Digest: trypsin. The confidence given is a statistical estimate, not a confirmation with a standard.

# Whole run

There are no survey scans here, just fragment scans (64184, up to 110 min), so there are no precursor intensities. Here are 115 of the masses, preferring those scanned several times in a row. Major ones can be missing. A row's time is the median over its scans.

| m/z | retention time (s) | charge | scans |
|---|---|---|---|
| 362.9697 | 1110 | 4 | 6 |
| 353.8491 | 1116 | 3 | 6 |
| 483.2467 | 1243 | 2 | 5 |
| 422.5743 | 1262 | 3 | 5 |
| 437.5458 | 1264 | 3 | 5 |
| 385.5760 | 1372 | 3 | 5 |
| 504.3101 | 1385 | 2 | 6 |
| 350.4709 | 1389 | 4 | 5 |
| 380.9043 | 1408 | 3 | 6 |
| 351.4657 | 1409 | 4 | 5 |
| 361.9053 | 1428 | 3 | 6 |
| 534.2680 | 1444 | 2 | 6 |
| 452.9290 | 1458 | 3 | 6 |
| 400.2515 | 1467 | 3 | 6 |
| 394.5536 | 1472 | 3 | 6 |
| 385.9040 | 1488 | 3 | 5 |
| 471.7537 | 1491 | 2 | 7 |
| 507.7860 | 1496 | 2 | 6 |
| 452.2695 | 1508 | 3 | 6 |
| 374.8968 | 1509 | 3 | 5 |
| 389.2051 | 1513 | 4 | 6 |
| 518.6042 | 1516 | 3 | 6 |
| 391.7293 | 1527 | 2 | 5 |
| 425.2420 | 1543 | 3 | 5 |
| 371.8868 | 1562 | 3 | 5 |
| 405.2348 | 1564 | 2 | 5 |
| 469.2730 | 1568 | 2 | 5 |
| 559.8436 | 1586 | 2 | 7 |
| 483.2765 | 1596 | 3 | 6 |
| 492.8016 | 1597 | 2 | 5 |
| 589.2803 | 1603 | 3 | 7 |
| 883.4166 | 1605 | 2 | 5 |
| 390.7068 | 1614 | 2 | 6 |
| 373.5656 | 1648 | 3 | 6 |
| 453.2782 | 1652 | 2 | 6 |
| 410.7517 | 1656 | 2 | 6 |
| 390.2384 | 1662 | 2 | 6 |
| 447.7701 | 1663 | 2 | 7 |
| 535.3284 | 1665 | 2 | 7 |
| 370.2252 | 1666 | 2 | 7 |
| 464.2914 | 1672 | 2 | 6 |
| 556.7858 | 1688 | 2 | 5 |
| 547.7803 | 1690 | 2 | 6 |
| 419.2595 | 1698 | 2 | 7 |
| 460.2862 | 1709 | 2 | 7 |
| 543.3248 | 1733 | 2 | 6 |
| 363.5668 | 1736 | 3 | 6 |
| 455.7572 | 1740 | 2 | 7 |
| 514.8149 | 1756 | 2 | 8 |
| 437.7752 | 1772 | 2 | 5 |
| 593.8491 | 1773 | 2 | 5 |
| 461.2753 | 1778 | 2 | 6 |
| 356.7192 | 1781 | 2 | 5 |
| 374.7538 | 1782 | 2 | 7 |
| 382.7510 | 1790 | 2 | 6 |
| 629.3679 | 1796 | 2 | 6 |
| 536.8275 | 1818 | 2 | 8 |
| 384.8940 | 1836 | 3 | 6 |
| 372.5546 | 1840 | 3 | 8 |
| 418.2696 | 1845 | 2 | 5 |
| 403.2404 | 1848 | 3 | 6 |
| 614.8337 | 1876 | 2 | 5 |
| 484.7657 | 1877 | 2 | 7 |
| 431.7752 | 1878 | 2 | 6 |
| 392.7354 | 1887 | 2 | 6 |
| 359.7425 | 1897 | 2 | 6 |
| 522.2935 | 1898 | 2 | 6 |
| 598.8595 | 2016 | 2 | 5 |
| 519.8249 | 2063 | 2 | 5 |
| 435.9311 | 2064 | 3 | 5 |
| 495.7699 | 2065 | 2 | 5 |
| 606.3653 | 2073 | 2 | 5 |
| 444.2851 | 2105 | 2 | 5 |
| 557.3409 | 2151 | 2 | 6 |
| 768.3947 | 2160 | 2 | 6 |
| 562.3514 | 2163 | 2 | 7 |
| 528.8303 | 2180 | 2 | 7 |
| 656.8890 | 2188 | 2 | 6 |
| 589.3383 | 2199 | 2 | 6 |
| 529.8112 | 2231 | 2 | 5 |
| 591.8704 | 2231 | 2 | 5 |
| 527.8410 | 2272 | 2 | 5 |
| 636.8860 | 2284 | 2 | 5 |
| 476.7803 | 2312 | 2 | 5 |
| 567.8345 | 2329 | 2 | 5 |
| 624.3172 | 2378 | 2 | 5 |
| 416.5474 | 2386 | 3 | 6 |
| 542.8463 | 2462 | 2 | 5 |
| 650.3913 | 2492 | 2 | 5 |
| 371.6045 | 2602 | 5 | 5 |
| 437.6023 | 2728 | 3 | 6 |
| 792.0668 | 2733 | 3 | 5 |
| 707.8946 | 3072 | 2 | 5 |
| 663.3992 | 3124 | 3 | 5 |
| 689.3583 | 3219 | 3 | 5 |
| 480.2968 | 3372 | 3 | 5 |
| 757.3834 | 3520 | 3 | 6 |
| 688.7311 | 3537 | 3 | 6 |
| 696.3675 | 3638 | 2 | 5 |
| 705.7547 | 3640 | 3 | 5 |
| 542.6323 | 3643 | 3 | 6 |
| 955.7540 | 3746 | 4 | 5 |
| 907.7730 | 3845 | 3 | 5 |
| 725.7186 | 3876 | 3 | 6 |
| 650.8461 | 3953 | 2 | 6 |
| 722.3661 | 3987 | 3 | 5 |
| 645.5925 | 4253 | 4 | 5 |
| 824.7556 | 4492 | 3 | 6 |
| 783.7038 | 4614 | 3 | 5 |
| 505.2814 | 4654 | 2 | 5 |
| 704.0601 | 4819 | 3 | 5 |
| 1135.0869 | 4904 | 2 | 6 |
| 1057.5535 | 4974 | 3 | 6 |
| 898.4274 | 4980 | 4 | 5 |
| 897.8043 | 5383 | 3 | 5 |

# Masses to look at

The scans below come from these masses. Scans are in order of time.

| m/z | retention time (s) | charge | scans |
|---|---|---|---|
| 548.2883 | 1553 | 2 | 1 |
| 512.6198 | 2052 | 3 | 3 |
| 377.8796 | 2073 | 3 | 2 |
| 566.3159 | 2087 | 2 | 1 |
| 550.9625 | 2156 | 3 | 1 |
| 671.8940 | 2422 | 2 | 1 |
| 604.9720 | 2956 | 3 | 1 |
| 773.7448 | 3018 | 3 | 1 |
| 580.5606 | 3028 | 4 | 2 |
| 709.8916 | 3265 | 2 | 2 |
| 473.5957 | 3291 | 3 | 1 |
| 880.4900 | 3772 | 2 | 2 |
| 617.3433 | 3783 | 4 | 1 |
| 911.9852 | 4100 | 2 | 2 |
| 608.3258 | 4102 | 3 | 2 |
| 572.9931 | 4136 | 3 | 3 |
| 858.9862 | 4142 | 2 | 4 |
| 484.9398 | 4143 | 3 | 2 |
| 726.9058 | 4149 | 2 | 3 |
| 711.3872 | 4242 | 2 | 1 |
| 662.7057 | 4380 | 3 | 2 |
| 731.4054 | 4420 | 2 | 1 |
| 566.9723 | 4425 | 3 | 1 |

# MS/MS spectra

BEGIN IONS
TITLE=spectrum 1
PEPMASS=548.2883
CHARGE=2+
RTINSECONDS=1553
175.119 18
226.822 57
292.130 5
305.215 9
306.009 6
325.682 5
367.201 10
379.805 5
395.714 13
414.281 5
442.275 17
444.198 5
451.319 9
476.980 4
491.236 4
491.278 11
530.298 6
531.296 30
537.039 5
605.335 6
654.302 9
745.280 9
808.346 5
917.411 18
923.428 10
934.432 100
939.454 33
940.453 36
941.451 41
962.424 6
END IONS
Marked peaks: no ion series assigned
Call: no confident match

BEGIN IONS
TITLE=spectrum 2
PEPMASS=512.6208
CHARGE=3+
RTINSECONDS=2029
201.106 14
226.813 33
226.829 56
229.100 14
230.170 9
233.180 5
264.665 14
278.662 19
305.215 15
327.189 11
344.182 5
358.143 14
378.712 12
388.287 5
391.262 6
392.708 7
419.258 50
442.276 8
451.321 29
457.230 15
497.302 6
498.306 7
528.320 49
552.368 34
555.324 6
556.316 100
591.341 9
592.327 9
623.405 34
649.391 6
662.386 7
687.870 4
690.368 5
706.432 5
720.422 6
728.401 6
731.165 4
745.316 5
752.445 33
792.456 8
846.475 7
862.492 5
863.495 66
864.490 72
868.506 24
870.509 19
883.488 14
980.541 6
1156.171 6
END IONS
Marked peaks:
* 201.106 = internal-PM-CO
* 229.100 = internal-PM
* 278.662 = b2^2
* 305.215 = intact tag
* 327.189 = b3^2
* 358.143 = internal-PME
* 391.262 = a1
* 392.708 = b4^2
* 419.258 = b1
* 451.321 = y1
* 457.230 = b5^2
* 528.320 = a2
* 552.368 = y2
* 556.316 = b2
* 623.405 = y3
* 752.445 = y4
* 883.488 = y5
* 980.541 = y6
Call: [TMTpro]-NHPMEATK[TMTpro]
Estimated confidence: 99%

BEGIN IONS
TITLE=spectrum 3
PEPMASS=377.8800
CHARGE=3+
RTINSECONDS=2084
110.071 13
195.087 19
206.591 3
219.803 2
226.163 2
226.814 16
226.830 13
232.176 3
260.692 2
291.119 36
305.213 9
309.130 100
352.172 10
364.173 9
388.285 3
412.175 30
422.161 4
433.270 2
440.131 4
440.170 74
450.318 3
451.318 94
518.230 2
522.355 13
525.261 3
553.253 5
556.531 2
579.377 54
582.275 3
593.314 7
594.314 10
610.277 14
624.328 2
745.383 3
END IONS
Marked peaks:
* 110.071 = immonium H
* 195.087 = b2
* 226.163 = y1^2
* 291.119 = b3-H2O
* 305.213 = intact tag
* 309.130 = b3
* 412.175 = a4
* 422.161 = b4-H2O
* 440.170 = b4
* 451.318 = y1
* 522.355 = y2
* 525.261 = a5
* 553.253 = b5
* 579.377 = y3
* 610.277 = b6
Call: HGNMLGAK[TMTpro]
Estimated confidence: 99%

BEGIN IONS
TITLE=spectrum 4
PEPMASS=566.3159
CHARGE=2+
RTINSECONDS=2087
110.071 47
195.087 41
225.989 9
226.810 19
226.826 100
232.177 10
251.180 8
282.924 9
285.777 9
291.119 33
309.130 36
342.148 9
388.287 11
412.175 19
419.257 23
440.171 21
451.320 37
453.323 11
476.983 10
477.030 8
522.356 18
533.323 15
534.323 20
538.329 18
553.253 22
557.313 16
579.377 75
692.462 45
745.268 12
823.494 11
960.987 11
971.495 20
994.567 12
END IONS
The same neutral mass as scan 3, in a different charge state and at about the same time. Recurring here: scan 3's b2, b3, b4, b5, y1, y2 and y3.
Marked peaks:
* 110.071 = immonium H
* 195.087 = b2
* 291.119 = b3-H2O
* 309.130 = b3
* 412.175 = a4
* 440.171 = b4
* 451.320 = y1
* 522.356 = y2
* 553.253 = b5
* 557.313 = prec-H2O^2
* 579.377 = y3
* 692.462 = y4
* 823.494 = y5
* 994.567 = y7
Call: HGNMLGAK[TMTpro]
Estimated confidence: 99%

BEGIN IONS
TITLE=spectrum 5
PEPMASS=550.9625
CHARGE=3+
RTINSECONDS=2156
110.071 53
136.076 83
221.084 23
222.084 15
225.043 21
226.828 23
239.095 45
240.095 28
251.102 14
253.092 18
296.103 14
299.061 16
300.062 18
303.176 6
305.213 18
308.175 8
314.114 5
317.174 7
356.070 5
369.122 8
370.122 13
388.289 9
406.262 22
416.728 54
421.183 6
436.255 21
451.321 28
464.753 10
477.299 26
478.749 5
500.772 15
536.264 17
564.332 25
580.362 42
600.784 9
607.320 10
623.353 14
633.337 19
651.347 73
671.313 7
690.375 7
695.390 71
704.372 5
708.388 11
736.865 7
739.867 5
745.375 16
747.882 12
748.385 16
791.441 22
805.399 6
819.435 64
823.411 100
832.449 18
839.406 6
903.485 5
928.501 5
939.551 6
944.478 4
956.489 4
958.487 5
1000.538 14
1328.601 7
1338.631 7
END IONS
Marked peaks:
* 110.071 = immonium H
* 253.092 = internal-HD
* 305.213 = intact tag
* 416.728 = y4^2
* 421.183 = internal-PAHD
* 436.255 = b1
* 451.321 = y1
* 478.749 = b6^2
* 500.772 = y6^2
* 536.264 = b7^2
* 580.362 = y2
* 600.784 = b8^2
* 623.353 = a3
* 633.337 = b3-H2O
* 651.347 = b3
* 695.390 = y3
* 791.441 = a5
* 819.435 = b5
* 832.449 = y4
* 903.485 = y5
* 928.501 = a6
* 956.489 = b6
* 1000.538 = y6
Call: [TMTpro]-MNTPAHDEK[TMTpro]
Estimated confidence: 99%

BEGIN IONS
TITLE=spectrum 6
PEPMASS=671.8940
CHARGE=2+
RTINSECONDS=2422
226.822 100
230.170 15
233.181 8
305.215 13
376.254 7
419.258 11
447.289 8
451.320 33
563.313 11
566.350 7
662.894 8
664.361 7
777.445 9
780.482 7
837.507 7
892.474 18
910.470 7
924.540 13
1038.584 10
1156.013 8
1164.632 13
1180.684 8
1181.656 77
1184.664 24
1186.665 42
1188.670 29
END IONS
Marked peaks:
* 305.215 = intact tag
* 419.258 = b1
* 451.320 = y1
* 563.313 = b3
* 566.350 = y2
* 662.894 = prec-H2O^2
* 664.361 = b4
* 777.445 = b5
* 780.482 = y4
* 837.507 = y5
* 892.474 = b6
* 924.540 = y6
Call: [TMTpro]-NSGTLDK[TMTpro]
Estimated confidence: 99%

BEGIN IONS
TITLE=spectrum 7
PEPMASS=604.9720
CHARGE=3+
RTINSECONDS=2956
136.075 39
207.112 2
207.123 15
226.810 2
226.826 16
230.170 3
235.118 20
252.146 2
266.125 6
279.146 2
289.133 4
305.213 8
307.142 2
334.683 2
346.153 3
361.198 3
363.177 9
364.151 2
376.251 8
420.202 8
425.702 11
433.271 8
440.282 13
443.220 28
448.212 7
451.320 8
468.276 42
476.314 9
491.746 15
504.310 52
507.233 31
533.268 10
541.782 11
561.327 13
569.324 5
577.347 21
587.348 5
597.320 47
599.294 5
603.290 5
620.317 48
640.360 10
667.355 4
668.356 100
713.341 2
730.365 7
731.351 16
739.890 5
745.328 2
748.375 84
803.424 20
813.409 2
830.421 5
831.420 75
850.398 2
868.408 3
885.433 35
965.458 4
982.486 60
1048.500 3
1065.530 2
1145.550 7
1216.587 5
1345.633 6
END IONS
Marked peaks:
* 136.075 = immonium Y
* 207.123 = internal-PH-CO
* 235.118 = internal-PH
* 266.125 = internal-HQ
* 289.133 = y2-NH3
* 305.213 = intact tag
* 346.153 = y3-NH3
* 363.177 = y3
* 364.151 = internal-EAY
* 420.202 = y4
* 440.282 = a1
* 443.220 = y8^2
* 468.276 = b1
* 491.746 = y9^2
* 507.233 = y5
* 533.268 = b6^2
* 569.324 = a2
* 597.320 = b2
* 599.294 = prec-NH3^3
* 603.290 = y6-NH3
* 620.317 = y6
* 640.360 = a3
* 668.356 = b3
* 730.365 = y7-H2O
* 731.351 = y7-NH3
* 748.375 = y7
* 803.424 = a4
* 813.409 = b4-H2O
* 831.420 = b4
* 868.408 = y8-NH3
* 885.433 = y8
* 965.458 = y9-NH3
* 982.486 = y9
* 1065.530 = b6
* 1145.550 = y10
* 1216.587 = y11
* 1345.633 = y12
Call: [TMTpro]-YEAYPHQLSGGMR
Estimated confidence: 99%

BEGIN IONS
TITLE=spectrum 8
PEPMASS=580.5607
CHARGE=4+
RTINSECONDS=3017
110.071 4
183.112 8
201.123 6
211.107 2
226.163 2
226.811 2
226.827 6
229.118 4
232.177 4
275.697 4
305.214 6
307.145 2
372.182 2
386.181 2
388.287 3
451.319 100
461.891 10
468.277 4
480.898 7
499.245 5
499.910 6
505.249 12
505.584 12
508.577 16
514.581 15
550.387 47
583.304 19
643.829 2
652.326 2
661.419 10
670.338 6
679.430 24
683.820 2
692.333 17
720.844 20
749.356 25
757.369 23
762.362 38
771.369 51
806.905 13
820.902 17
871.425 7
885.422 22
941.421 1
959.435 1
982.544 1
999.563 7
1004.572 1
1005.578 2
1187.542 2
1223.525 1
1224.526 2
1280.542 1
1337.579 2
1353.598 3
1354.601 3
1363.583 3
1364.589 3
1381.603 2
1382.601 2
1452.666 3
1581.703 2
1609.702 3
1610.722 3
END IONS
Marked peaks:
* 110.071 = immonium H
* 183.112 = internal-TV-H2O
* 201.123 = internal-TV
* 211.107 = internal-VE-H2O
* 226.163 = y1^2
* 229.118 = internal-VE
* 275.697 = y2^2
* 305.214 = intact tag
* 451.319 = y1
* 461.891 = b9^3
* 468.277 = b1
* 480.898 = b10^3
* 514.581 = b11^3
* 550.387 = y2
* 583.304 = b2
* 652.326 = b3-H2O
* 661.419 = y3-H2O
* 670.338 = b3
* 679.430 = y3
* 683.820 = b9-NH3^2
* 692.333 = b9^2
* 720.844 = b10^2
* 762.362 = b11-H2O^2
* 771.369 = b11^2
* 820.902 = b12^2
* 885.422 = b13^2
Call: [TMTpro]-YDSTHGRFDGTVEVK[TMTpro]
Estimated confidence: 99%

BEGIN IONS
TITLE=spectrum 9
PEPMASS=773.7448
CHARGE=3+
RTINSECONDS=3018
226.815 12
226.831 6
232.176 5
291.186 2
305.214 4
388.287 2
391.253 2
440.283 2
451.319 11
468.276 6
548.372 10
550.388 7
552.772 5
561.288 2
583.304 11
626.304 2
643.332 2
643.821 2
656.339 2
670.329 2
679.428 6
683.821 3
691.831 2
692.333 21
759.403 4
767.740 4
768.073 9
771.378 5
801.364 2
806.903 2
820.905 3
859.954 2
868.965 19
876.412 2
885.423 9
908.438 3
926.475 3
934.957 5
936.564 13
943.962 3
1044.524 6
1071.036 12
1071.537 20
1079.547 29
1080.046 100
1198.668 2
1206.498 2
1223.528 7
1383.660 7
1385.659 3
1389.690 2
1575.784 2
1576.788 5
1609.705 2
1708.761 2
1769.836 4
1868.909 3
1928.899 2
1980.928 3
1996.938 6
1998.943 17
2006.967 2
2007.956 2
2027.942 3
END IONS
Same neutral mass as scan 8, in a different charge state and at about the same time. The peaks in common include scan 8's b2, b3, b9^2, b12^2, b13^2, y1, y2 and y3.
Marked peaks:
* 305.214 = intact tag
* 440.283 = y5^2
* 451.319 = y1
* 468.276 = b1
* 550.388 = y2
* 552.772 = b7-NH3^2
* 561.288 = b7^2
* 583.304 = b2
* 626.304 = b8-NH3^2
* 670.329 = b3
* 679.428 = y3
* 683.821 = b9-NH3^2
* 692.333 = b9^2
* 767.740 = prec-H2O^3
* 768.073 = prec-NH3^3
* 771.378 = b4
* 820.905 = b12^2
* 859.954 = y13-H2O^2
* 868.965 = y13^2
* 876.412 = b13-H2O^2
* 885.423 = b13^2
* 908.438 = b5
* 926.475 = y14^2
* 934.957 = b14^2
* 936.564 = y6
* 1198.668 = y8
* 1383.660 = b9
* 1769.836 = b13
* 1868.909 = b14
Call: [TMTpro]-YDSTHGRFDGTVEVK[TMTpro]
Estimated confidence: 99%

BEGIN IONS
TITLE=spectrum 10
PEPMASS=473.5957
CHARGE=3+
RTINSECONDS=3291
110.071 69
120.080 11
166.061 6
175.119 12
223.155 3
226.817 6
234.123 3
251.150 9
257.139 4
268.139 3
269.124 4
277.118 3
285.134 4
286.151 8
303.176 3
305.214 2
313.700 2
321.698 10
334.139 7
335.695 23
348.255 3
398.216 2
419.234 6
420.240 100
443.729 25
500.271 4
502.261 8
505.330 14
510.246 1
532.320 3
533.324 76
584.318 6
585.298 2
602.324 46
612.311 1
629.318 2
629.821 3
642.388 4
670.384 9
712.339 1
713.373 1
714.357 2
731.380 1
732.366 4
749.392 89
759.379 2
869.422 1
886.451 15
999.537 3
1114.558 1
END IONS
Marked peaks:
* 110.071 = immonium H
* 120.080 = immonium F
* 175.119 = y1
* 223.155 = internal-IH-CO
* 251.150 = internal-IH
* 257.139 = internal-HF-CO
* 277.118 = internal-FE
* 285.134 = internal-HF
* 286.151 = y2-NH3
* 303.176 = y2
* 305.214 = intact tag
* 334.139 = internal-FEG
* 335.695 = b3^2
* 398.216 = internal-IHF
* 420.240 = b1
* 443.729 = y7^2
* 500.271 = y8^2
* 502.261 = b6^2
* 505.330 = a2
* 533.324 = b2
* 584.318 = y5-H2O
* 585.298 = y5-NH3
* 602.324 = y5
* 642.388 = a3
* 670.384 = b3
* 731.380 = y6-H2O
* 732.366 = y6-NH3
* 749.392 = y6
* 869.422 = y7-NH3
* 886.451 = y7
* 999.537 = y8
Call: [TMTpro]-DIHFEGLQR
Estimated confidence: 99%

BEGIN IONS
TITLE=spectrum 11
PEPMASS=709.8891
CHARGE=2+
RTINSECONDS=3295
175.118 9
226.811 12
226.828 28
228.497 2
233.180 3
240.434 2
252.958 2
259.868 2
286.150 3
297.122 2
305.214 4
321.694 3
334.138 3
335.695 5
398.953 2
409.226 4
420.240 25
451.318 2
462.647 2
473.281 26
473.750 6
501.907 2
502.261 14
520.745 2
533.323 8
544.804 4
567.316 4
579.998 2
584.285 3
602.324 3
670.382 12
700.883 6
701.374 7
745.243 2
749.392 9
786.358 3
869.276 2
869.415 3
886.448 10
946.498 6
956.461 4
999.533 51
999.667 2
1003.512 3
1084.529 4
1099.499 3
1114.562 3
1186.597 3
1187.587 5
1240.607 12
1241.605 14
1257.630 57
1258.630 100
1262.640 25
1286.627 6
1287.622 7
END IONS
Same neutral mass as scan 10, in a different charge state and at about the same time. Shared peaks include scan 10's b2, b3, b6^2, y1, y5, y6, y7 and y8.
Marked peaks:
* 175.118 = y1
* 286.150 = y2-NH3
* 305.214 = intact tag
* 334.138 = internal-FEG
* 409.226 = b4^2
* 420.240 = b1
* 473.281 = y4
* 473.750 = b5^2
* 502.261 = b6^2
* 533.323 = b2
* 602.324 = y5
* 670.382 = b3
* 700.883 = prec-H2O^2
* 701.374 = prec-NH3^2
* 749.392 = y6
* 869.415 = y7-NH3
* 886.448 = y7
* 946.498 = b5
* 999.533 = y8
* 1003.512 = b6
Call: [TMTpro]-DIHFEGLQR
Estimated confidence: 99%

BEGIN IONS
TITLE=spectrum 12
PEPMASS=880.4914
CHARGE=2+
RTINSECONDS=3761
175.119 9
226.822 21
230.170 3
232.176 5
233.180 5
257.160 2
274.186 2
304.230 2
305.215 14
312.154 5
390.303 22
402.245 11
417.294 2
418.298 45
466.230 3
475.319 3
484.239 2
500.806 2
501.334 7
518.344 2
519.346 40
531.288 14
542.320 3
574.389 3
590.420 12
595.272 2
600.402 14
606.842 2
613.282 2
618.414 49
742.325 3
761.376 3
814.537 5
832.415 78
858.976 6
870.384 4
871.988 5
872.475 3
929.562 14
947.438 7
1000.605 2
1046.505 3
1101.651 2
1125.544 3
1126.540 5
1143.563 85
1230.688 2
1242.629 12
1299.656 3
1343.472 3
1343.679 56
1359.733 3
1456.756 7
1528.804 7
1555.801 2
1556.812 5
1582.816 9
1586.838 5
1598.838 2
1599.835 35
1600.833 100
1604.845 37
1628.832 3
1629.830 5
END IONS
Marked peaks:
* 175.119 = y1
* 257.160 = y2-NH3
* 274.186 = y2
* 305.215 = intact tag
* 390.303 = a1
* 402.245 = y3
* 418.298 = b1
* 501.334 = b2-H2O
* 519.346 = b2
* 531.288 = y4
* 590.420 = a3
* 600.402 = b3-H2O
* 618.414 = b3
* 761.376 = y6
* 814.537 = b5
* 832.415 = y7
* 871.988 = prec-NH3^2
* 1125.544 = y10-NH3
Call: [TMTpro]-ITVPVNATEEQVR
Estimated confidence: 90%

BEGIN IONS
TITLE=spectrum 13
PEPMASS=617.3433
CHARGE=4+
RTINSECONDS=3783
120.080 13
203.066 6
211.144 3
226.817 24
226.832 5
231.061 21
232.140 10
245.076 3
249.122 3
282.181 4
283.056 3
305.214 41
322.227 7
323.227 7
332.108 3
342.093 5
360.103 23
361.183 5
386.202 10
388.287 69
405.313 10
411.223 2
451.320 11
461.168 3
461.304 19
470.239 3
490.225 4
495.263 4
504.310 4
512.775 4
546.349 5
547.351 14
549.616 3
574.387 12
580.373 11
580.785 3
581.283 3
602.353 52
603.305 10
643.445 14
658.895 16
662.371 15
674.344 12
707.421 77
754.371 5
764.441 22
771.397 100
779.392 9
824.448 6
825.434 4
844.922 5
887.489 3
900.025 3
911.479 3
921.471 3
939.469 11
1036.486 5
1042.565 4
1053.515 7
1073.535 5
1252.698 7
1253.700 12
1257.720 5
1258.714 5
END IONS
Marked peaks: no ion series assigned
Call: no confident match

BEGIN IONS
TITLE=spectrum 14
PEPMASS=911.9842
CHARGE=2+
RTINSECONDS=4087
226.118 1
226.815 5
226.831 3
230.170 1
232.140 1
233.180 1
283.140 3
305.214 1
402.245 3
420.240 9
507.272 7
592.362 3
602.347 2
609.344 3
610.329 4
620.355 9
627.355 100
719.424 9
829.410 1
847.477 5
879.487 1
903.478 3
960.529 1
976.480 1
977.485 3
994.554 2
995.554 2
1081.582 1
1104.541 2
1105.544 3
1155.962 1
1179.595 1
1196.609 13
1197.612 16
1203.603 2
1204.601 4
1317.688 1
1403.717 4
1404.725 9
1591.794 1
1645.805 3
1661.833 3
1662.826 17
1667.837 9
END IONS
Marked peaks:
* 226.118 = internal-PQ
* 232.140 = y2
* 283.140 = internal-PQG
* 305.214 = intact tag
* 402.245 = y4
* 420.240 = b1
* 507.272 = b2
* 592.362 = a3
* 602.347 = b3-H2O
* 610.329 = y6-NH3
* 620.355 = b3
* 627.355 = y6
* 719.424 = b4
* 829.410 = y8
* 847.477 = b5
* 976.480 = y9
* 994.554 = b6
* 995.554 = b6 isotope
* 1081.582 = b7
* 1104.541 = y10
* 1105.544 = y10 isotope
* 1196.609 = b8
* 1197.612 = b8 isotope
* 1203.603 = y11
* 1403.717 = y13
Call: [TMTpro]-DSIVQFSDPQGLGR
Estimated confidence: 99%

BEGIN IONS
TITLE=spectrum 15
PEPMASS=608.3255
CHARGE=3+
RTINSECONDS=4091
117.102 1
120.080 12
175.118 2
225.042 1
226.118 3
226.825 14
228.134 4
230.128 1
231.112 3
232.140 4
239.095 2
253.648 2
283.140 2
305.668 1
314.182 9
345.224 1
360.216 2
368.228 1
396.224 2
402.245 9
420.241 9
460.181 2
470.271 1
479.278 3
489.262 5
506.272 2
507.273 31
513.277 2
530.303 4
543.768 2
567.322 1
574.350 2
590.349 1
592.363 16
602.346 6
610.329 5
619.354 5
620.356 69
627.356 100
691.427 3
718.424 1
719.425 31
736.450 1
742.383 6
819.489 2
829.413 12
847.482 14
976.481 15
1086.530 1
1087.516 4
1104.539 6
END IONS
Same neutral mass as scan 14, at another charge and at about the same time. Shared peaks include that scan's b4, b5, y2, y4, y6, y8, y9 and y10.
Marked peaks:
* 120.080 = immonium F
* 175.118 = y1
* 226.118 = internal-PQ
* 228.134 = internal-VQ
* 232.140 = y2
* 283.140 = internal-PQG
* 305.668 = y6-NH3^2
* 314.182 = y6^2
* 345.224 = y3
* 396.224 = internal-PQGL
* 402.245 = y4
* 420.241 = b1
* 479.278 = a2
* 489.262 = b2-H2O
* 507.273 = b2
* 513.277 = y5-NH3
* 530.303 = y5
* 543.768 = y10-H2O^2
* 592.363 = a3
* 602.346 = b3-H2O
* 610.329 = y6-NH3
* 620.356 = b3
* 627.356 = y6
* 691.427 = a4
* 719.425 = b4
* 742.383 = y7
* 819.489 = a5
* 829.413 = y8
* 847.482 = b5
* 976.481 = y9
* 1086.530 = y10-H2O
* 1087.516 = y10-NH3
* 1104.539 = y10
Call: [TMTpro]-DSIVQFSDPQGLGR
Estimated confidence: 99%

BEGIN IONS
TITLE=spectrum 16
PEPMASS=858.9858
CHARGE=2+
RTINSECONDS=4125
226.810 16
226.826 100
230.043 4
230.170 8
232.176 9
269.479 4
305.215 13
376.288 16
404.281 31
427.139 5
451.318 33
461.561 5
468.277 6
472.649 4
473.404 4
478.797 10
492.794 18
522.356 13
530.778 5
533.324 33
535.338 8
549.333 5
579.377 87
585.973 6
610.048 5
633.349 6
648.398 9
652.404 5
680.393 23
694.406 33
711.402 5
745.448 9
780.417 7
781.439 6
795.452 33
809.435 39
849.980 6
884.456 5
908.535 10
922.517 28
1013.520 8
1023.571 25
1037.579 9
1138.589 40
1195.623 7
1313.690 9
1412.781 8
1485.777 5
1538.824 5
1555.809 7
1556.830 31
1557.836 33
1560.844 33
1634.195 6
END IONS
Marked peaks:
* 305.215 = intact tag
* 376.288 = a1
* 404.281 = b1
* 451.318 = y1
* 522.356 = y2
* 533.324 = b2
* 579.377 = y3
* 680.393 = b3
* 694.406 = y4
* 781.439 = a4
* 795.452 = y5
* 809.435 = b4
* 849.980 = prec-H2O^2
* 908.535 = y6
* 922.517 = b5
* 1023.571 = b6
* 1037.579 = y7
* 1138.589 = b7
* 1195.623 = b8
* 1313.690 = y9
Call: [TMTpro]-VEFEITN[Deamidated]GAK[TMTpro]
Estimated confidence: 99%

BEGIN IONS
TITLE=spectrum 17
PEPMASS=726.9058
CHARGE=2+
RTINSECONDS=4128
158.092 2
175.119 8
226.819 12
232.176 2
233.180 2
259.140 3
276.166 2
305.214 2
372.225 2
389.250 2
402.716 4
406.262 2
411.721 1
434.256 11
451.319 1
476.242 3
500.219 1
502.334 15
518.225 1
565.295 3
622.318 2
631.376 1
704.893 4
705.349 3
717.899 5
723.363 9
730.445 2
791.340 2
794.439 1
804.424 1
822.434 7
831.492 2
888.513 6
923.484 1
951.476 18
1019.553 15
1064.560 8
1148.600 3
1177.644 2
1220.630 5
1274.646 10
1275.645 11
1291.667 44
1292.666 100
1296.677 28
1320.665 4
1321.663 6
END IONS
Marked peaks:
* 158.092 = y1-NH3
* 175.119 = y1
* 259.140 = y2-NH3
* 276.166 = y2
* 305.214 = intact tag
* 372.225 = y3-NH3
* 389.250 = y3
* 406.262 = a1
* 434.256 = b1
* 502.334 = y4
* 565.295 = b2
* 622.318 = b3
* 631.376 = y5
* 705.349 = b4-H2O
* 717.899 = prec-H2O^2
* 723.363 = b4
* 730.445 = y6
* 794.439 = a5
* 804.424 = b5-H2O
* 822.434 = b5
* 831.492 = y7
* 888.513 = y8
* 923.484 = a6
* 951.476 = b6
* 1019.553 = y9
* 1064.560 = b7
* 1177.644 = b8
Call: [TMTpro]-EMGTVELLTR
Estimated confidence: 99%

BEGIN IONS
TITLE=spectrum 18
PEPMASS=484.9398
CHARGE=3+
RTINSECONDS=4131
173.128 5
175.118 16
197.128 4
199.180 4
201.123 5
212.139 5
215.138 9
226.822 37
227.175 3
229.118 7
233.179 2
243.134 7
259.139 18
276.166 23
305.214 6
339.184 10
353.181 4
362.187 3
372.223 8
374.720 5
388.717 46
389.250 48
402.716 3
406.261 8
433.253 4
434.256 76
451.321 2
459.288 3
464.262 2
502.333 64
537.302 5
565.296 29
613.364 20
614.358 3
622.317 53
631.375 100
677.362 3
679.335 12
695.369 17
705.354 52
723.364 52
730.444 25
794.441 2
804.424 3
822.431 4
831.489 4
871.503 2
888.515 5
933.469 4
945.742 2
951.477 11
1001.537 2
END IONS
The same neutral mass as scan 17, at another charge and at about the same time. Recurring here: that scan's y1, y2, y3, y4, y5, y6, y7 and y8.
Marked peaks:
* 173.128 = internal-TV-CO
* 175.118 = y1
* 197.128 = internal-LT-H2O
* 199.180 = internal-LL-CO
* 201.123 = internal-TV
* 215.138 = internal-LT
* 227.175 = internal-LL
* 229.118 = internal-VE
* 243.134 = internal-EL
* 259.139 = y2-NH3
* 276.166 = y2
* 305.214 = intact tag
* 372.223 = y3-NH3
* 389.250 = y3
* 406.261 = a1
* 434.256 = b1
* 502.333 = y4
* 537.302 = a2
* 565.296 = b2
* 613.364 = y5-H2O
* 622.317 = b3
* 631.375 = y5
* 695.369 = a4
* 705.354 = b4-H2O
* 723.364 = b4
* 730.444 = y6
* 794.441 = a5
* 804.424 = b5-H2O
* 822.431 = b5
* 831.489 = y7
* 888.515 = y8
* 933.469 = b6-H2O
* 951.477 = b6
* 1001.537 = y9-H2O
Call: [TMTpro]-EMGTVELLTR
Estimated confidence: 99%

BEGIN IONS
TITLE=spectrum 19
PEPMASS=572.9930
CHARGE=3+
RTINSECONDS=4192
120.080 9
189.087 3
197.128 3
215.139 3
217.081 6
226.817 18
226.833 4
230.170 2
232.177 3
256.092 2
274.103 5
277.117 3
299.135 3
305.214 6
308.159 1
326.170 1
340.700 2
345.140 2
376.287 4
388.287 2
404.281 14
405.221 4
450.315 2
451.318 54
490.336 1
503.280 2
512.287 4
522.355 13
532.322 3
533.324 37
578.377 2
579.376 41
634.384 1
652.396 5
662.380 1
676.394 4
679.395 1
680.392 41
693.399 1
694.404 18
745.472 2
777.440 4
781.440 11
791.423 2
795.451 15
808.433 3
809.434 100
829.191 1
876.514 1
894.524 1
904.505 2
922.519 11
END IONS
Same neutral mass as scan 16, in a different charge state. The peaks in common include scan 16's b3, b4, b5, y1, y2, y3, y4 and y5.
Marked peaks:
* 120.080 = immonium F
* 189.087 = internal-TN[Deamidated]-CO
* 197.128 = internal-IT-H2O
* 215.139 = internal-IT
* 217.081 = internal-TN[Deamidated]
* 256.092 = internal-TN[Deamidated]G-H2O
* 274.103 = internal-TN[Deamidated]G
* 277.117 = internal-EF
* 305.214 = intact tag
* 345.140 = internal-TN[Deamidated]GA
* 376.287 = a1
* 404.281 = b1
* 451.318 = y1
* 522.355 = y2
* 533.324 = b2
* 579.376 = y3
* 652.396 = a3
* 662.380 = b3-H2O
* 676.394 = y4-H2O
* 680.392 = b3
* 694.404 = y4
* 777.440 = y5-H2O
* 781.440 = a4
* 791.423 = b4-H2O
* 795.451 = y5
* 809.434 = b4
* 894.524 = a5
* 904.505 = b5-H2O
* 922.519 = b5
Call: [TMTpro]-VEFEITN[Deamidated]GAK[TMTpro]
Estimated confidence: 99%

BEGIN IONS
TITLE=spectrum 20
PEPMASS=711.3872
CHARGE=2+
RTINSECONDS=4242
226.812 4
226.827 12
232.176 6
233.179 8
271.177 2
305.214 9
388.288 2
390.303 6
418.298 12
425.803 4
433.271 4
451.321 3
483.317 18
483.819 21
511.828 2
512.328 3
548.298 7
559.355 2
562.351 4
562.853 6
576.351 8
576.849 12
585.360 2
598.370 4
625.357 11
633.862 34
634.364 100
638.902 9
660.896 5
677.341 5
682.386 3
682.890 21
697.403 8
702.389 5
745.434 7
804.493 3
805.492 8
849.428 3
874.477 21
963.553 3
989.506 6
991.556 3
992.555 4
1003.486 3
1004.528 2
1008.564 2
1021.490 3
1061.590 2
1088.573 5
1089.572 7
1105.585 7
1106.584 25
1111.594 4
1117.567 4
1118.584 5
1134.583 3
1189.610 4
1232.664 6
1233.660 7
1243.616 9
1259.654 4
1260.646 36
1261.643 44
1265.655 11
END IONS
Marked peaks:
* 271.177 = y2-NH3
* 305.214 = intact tag
* 433.271 = b1
* 548.298 = b2
* 559.355 = y5
* 677.341 = b3
* 702.389 = prec-H2O^2
* 745.434 = y6
* 874.477 = y7
* 989.506 = y8
* 1003.486 = b6-H2O
* 1021.490 = b6
* 1106.584 = a7
* 1134.583 = b7
Call: [TMTpro]-QN[Deamidated]EWGTLLR
Estimated confidence: 80%

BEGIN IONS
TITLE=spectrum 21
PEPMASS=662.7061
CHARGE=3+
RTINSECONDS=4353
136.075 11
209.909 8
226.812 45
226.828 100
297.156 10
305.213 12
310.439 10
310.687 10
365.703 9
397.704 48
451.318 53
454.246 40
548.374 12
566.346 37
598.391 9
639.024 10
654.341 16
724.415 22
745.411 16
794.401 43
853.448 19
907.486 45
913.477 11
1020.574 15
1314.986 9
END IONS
Marked peaks:
* 305.213 = intact tag
* 451.318 = y1
* 566.346 = y2
* 724.415 = y4
* 794.401 = b4
* 907.486 = b5
* 1020.574 = b6
Call: [TMTpro]-VM[Oxidation]ENLLLESADK[TMTpro]
Estimated confidence: 99%

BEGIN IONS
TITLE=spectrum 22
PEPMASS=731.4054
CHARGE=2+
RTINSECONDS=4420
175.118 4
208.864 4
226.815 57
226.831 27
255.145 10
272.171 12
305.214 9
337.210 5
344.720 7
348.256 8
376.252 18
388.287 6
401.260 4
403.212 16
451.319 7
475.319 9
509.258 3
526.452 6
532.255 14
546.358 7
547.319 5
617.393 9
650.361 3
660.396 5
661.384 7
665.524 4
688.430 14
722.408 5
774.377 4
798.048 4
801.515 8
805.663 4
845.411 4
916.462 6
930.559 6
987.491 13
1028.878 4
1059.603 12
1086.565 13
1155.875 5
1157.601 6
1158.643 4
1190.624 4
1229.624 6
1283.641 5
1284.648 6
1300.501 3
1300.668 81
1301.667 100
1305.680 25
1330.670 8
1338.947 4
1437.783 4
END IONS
Marked peaks:
* 175.118 = y1
* 255.145 = y2-NH3
* 272.171 = y2
* 305.214 = intact tag
* 348.256 = a1
* 376.252 = b1
* 403.212 = y3
* 475.319 = b2
* 532.255 = y4
* 546.358 = b3
* 617.393 = b4
* 688.430 = b5
* 722.408 = prec-H2O^2
* 774.377 = y6
* 801.515 = b6
* 845.411 = y7
* 916.462 = y8
* 930.559 = b7
* 987.491 = y9
* 1059.603 = b8
* 1086.565 = y10
Call: [TMTpro]-AVAAALEQ[Deamidated]MPR
Estimated confidence: 99%

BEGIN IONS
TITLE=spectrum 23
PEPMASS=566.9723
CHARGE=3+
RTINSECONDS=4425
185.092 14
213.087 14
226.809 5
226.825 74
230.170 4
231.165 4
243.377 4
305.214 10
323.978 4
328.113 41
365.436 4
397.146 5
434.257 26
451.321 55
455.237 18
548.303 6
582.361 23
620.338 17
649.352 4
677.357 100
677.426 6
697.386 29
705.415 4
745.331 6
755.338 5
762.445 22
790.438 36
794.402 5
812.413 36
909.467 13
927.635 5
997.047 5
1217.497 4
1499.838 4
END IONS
Marked peaks:
* 185.092 = internal-PD-CO
* 213.087 = internal-PD
* 305.214 = intact tag
* 328.113 = internal-PDD
* 434.257 = b1
* 451.321 = y1
* 455.237 = y5^2
* 582.361 = y2
* 620.338 = b2
* 677.357 = b3
* 697.386 = y3
* 762.445 = a4
* 790.438 = b4
* 794.402 = y4-H2O
* 812.413 = y4
* 909.467 = y5
Call: [TMTpro]-EWGLPDDMK[TMTpro]
Estimated confidence: 99%

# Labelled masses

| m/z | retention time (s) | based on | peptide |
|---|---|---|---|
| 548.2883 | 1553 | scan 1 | not assigned |
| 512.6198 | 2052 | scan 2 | [TMTpro]-NHPMEATK[TMTpro] |
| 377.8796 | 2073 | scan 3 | HGNMLGAK[TMTpro] |
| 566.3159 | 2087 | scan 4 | HGNMLGAK[TMTpro] |
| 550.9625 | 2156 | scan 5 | [TMTpro]-MNTPAHDEK[TMTpro] |
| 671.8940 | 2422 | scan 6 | [TMTpro]-NSGTLDK[TMTpro] |
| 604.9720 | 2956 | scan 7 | [TMTpro]-YEAYPHQLSGGMR |
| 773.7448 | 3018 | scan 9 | [TMTpro]-YDSTHGRFDGTVEVK[TMTpro] |
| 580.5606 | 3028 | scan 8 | [TMTpro]-YDSTHGRFDGTVEVK[TMTpro] |
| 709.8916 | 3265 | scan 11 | [TMTpro]-DIHFEGLQR |
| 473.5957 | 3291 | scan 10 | [TMTpro]-DIHFEGLQR |
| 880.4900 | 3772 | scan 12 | [TMTpro]-ITVPVNATEEQVR |
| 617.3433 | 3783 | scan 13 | not assigned |
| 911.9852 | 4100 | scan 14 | [TMTpro]-DSIVQFSDPQGLGR |
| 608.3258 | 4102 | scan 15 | [TMTpro]-DSIVQFSDPQGLGR |
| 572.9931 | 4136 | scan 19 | [TMTpro]-VEFEITN[Deamidated]GAK[TMTpro] |
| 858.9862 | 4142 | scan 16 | [TMTpro]-VEFEITN[Deamidated]GAK[TMTpro] |
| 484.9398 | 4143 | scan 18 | [TMTpro]-EMGTVELLTR |
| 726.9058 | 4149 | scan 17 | [TMTpro]-EMGTVELLTR |
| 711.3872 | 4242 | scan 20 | [TMTpro]-QN[Deamidated]EWGTLLR (uncertain) |
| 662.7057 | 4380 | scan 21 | [TMTpro]-VM[Oxidation]ENLLLESADK[TMTpro] |
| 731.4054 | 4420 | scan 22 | [TMTpro]-AVAAALEQ[Deamidated]MPR |
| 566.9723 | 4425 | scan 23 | [TMTpro]-EWGLPDDMK[TMTpro] |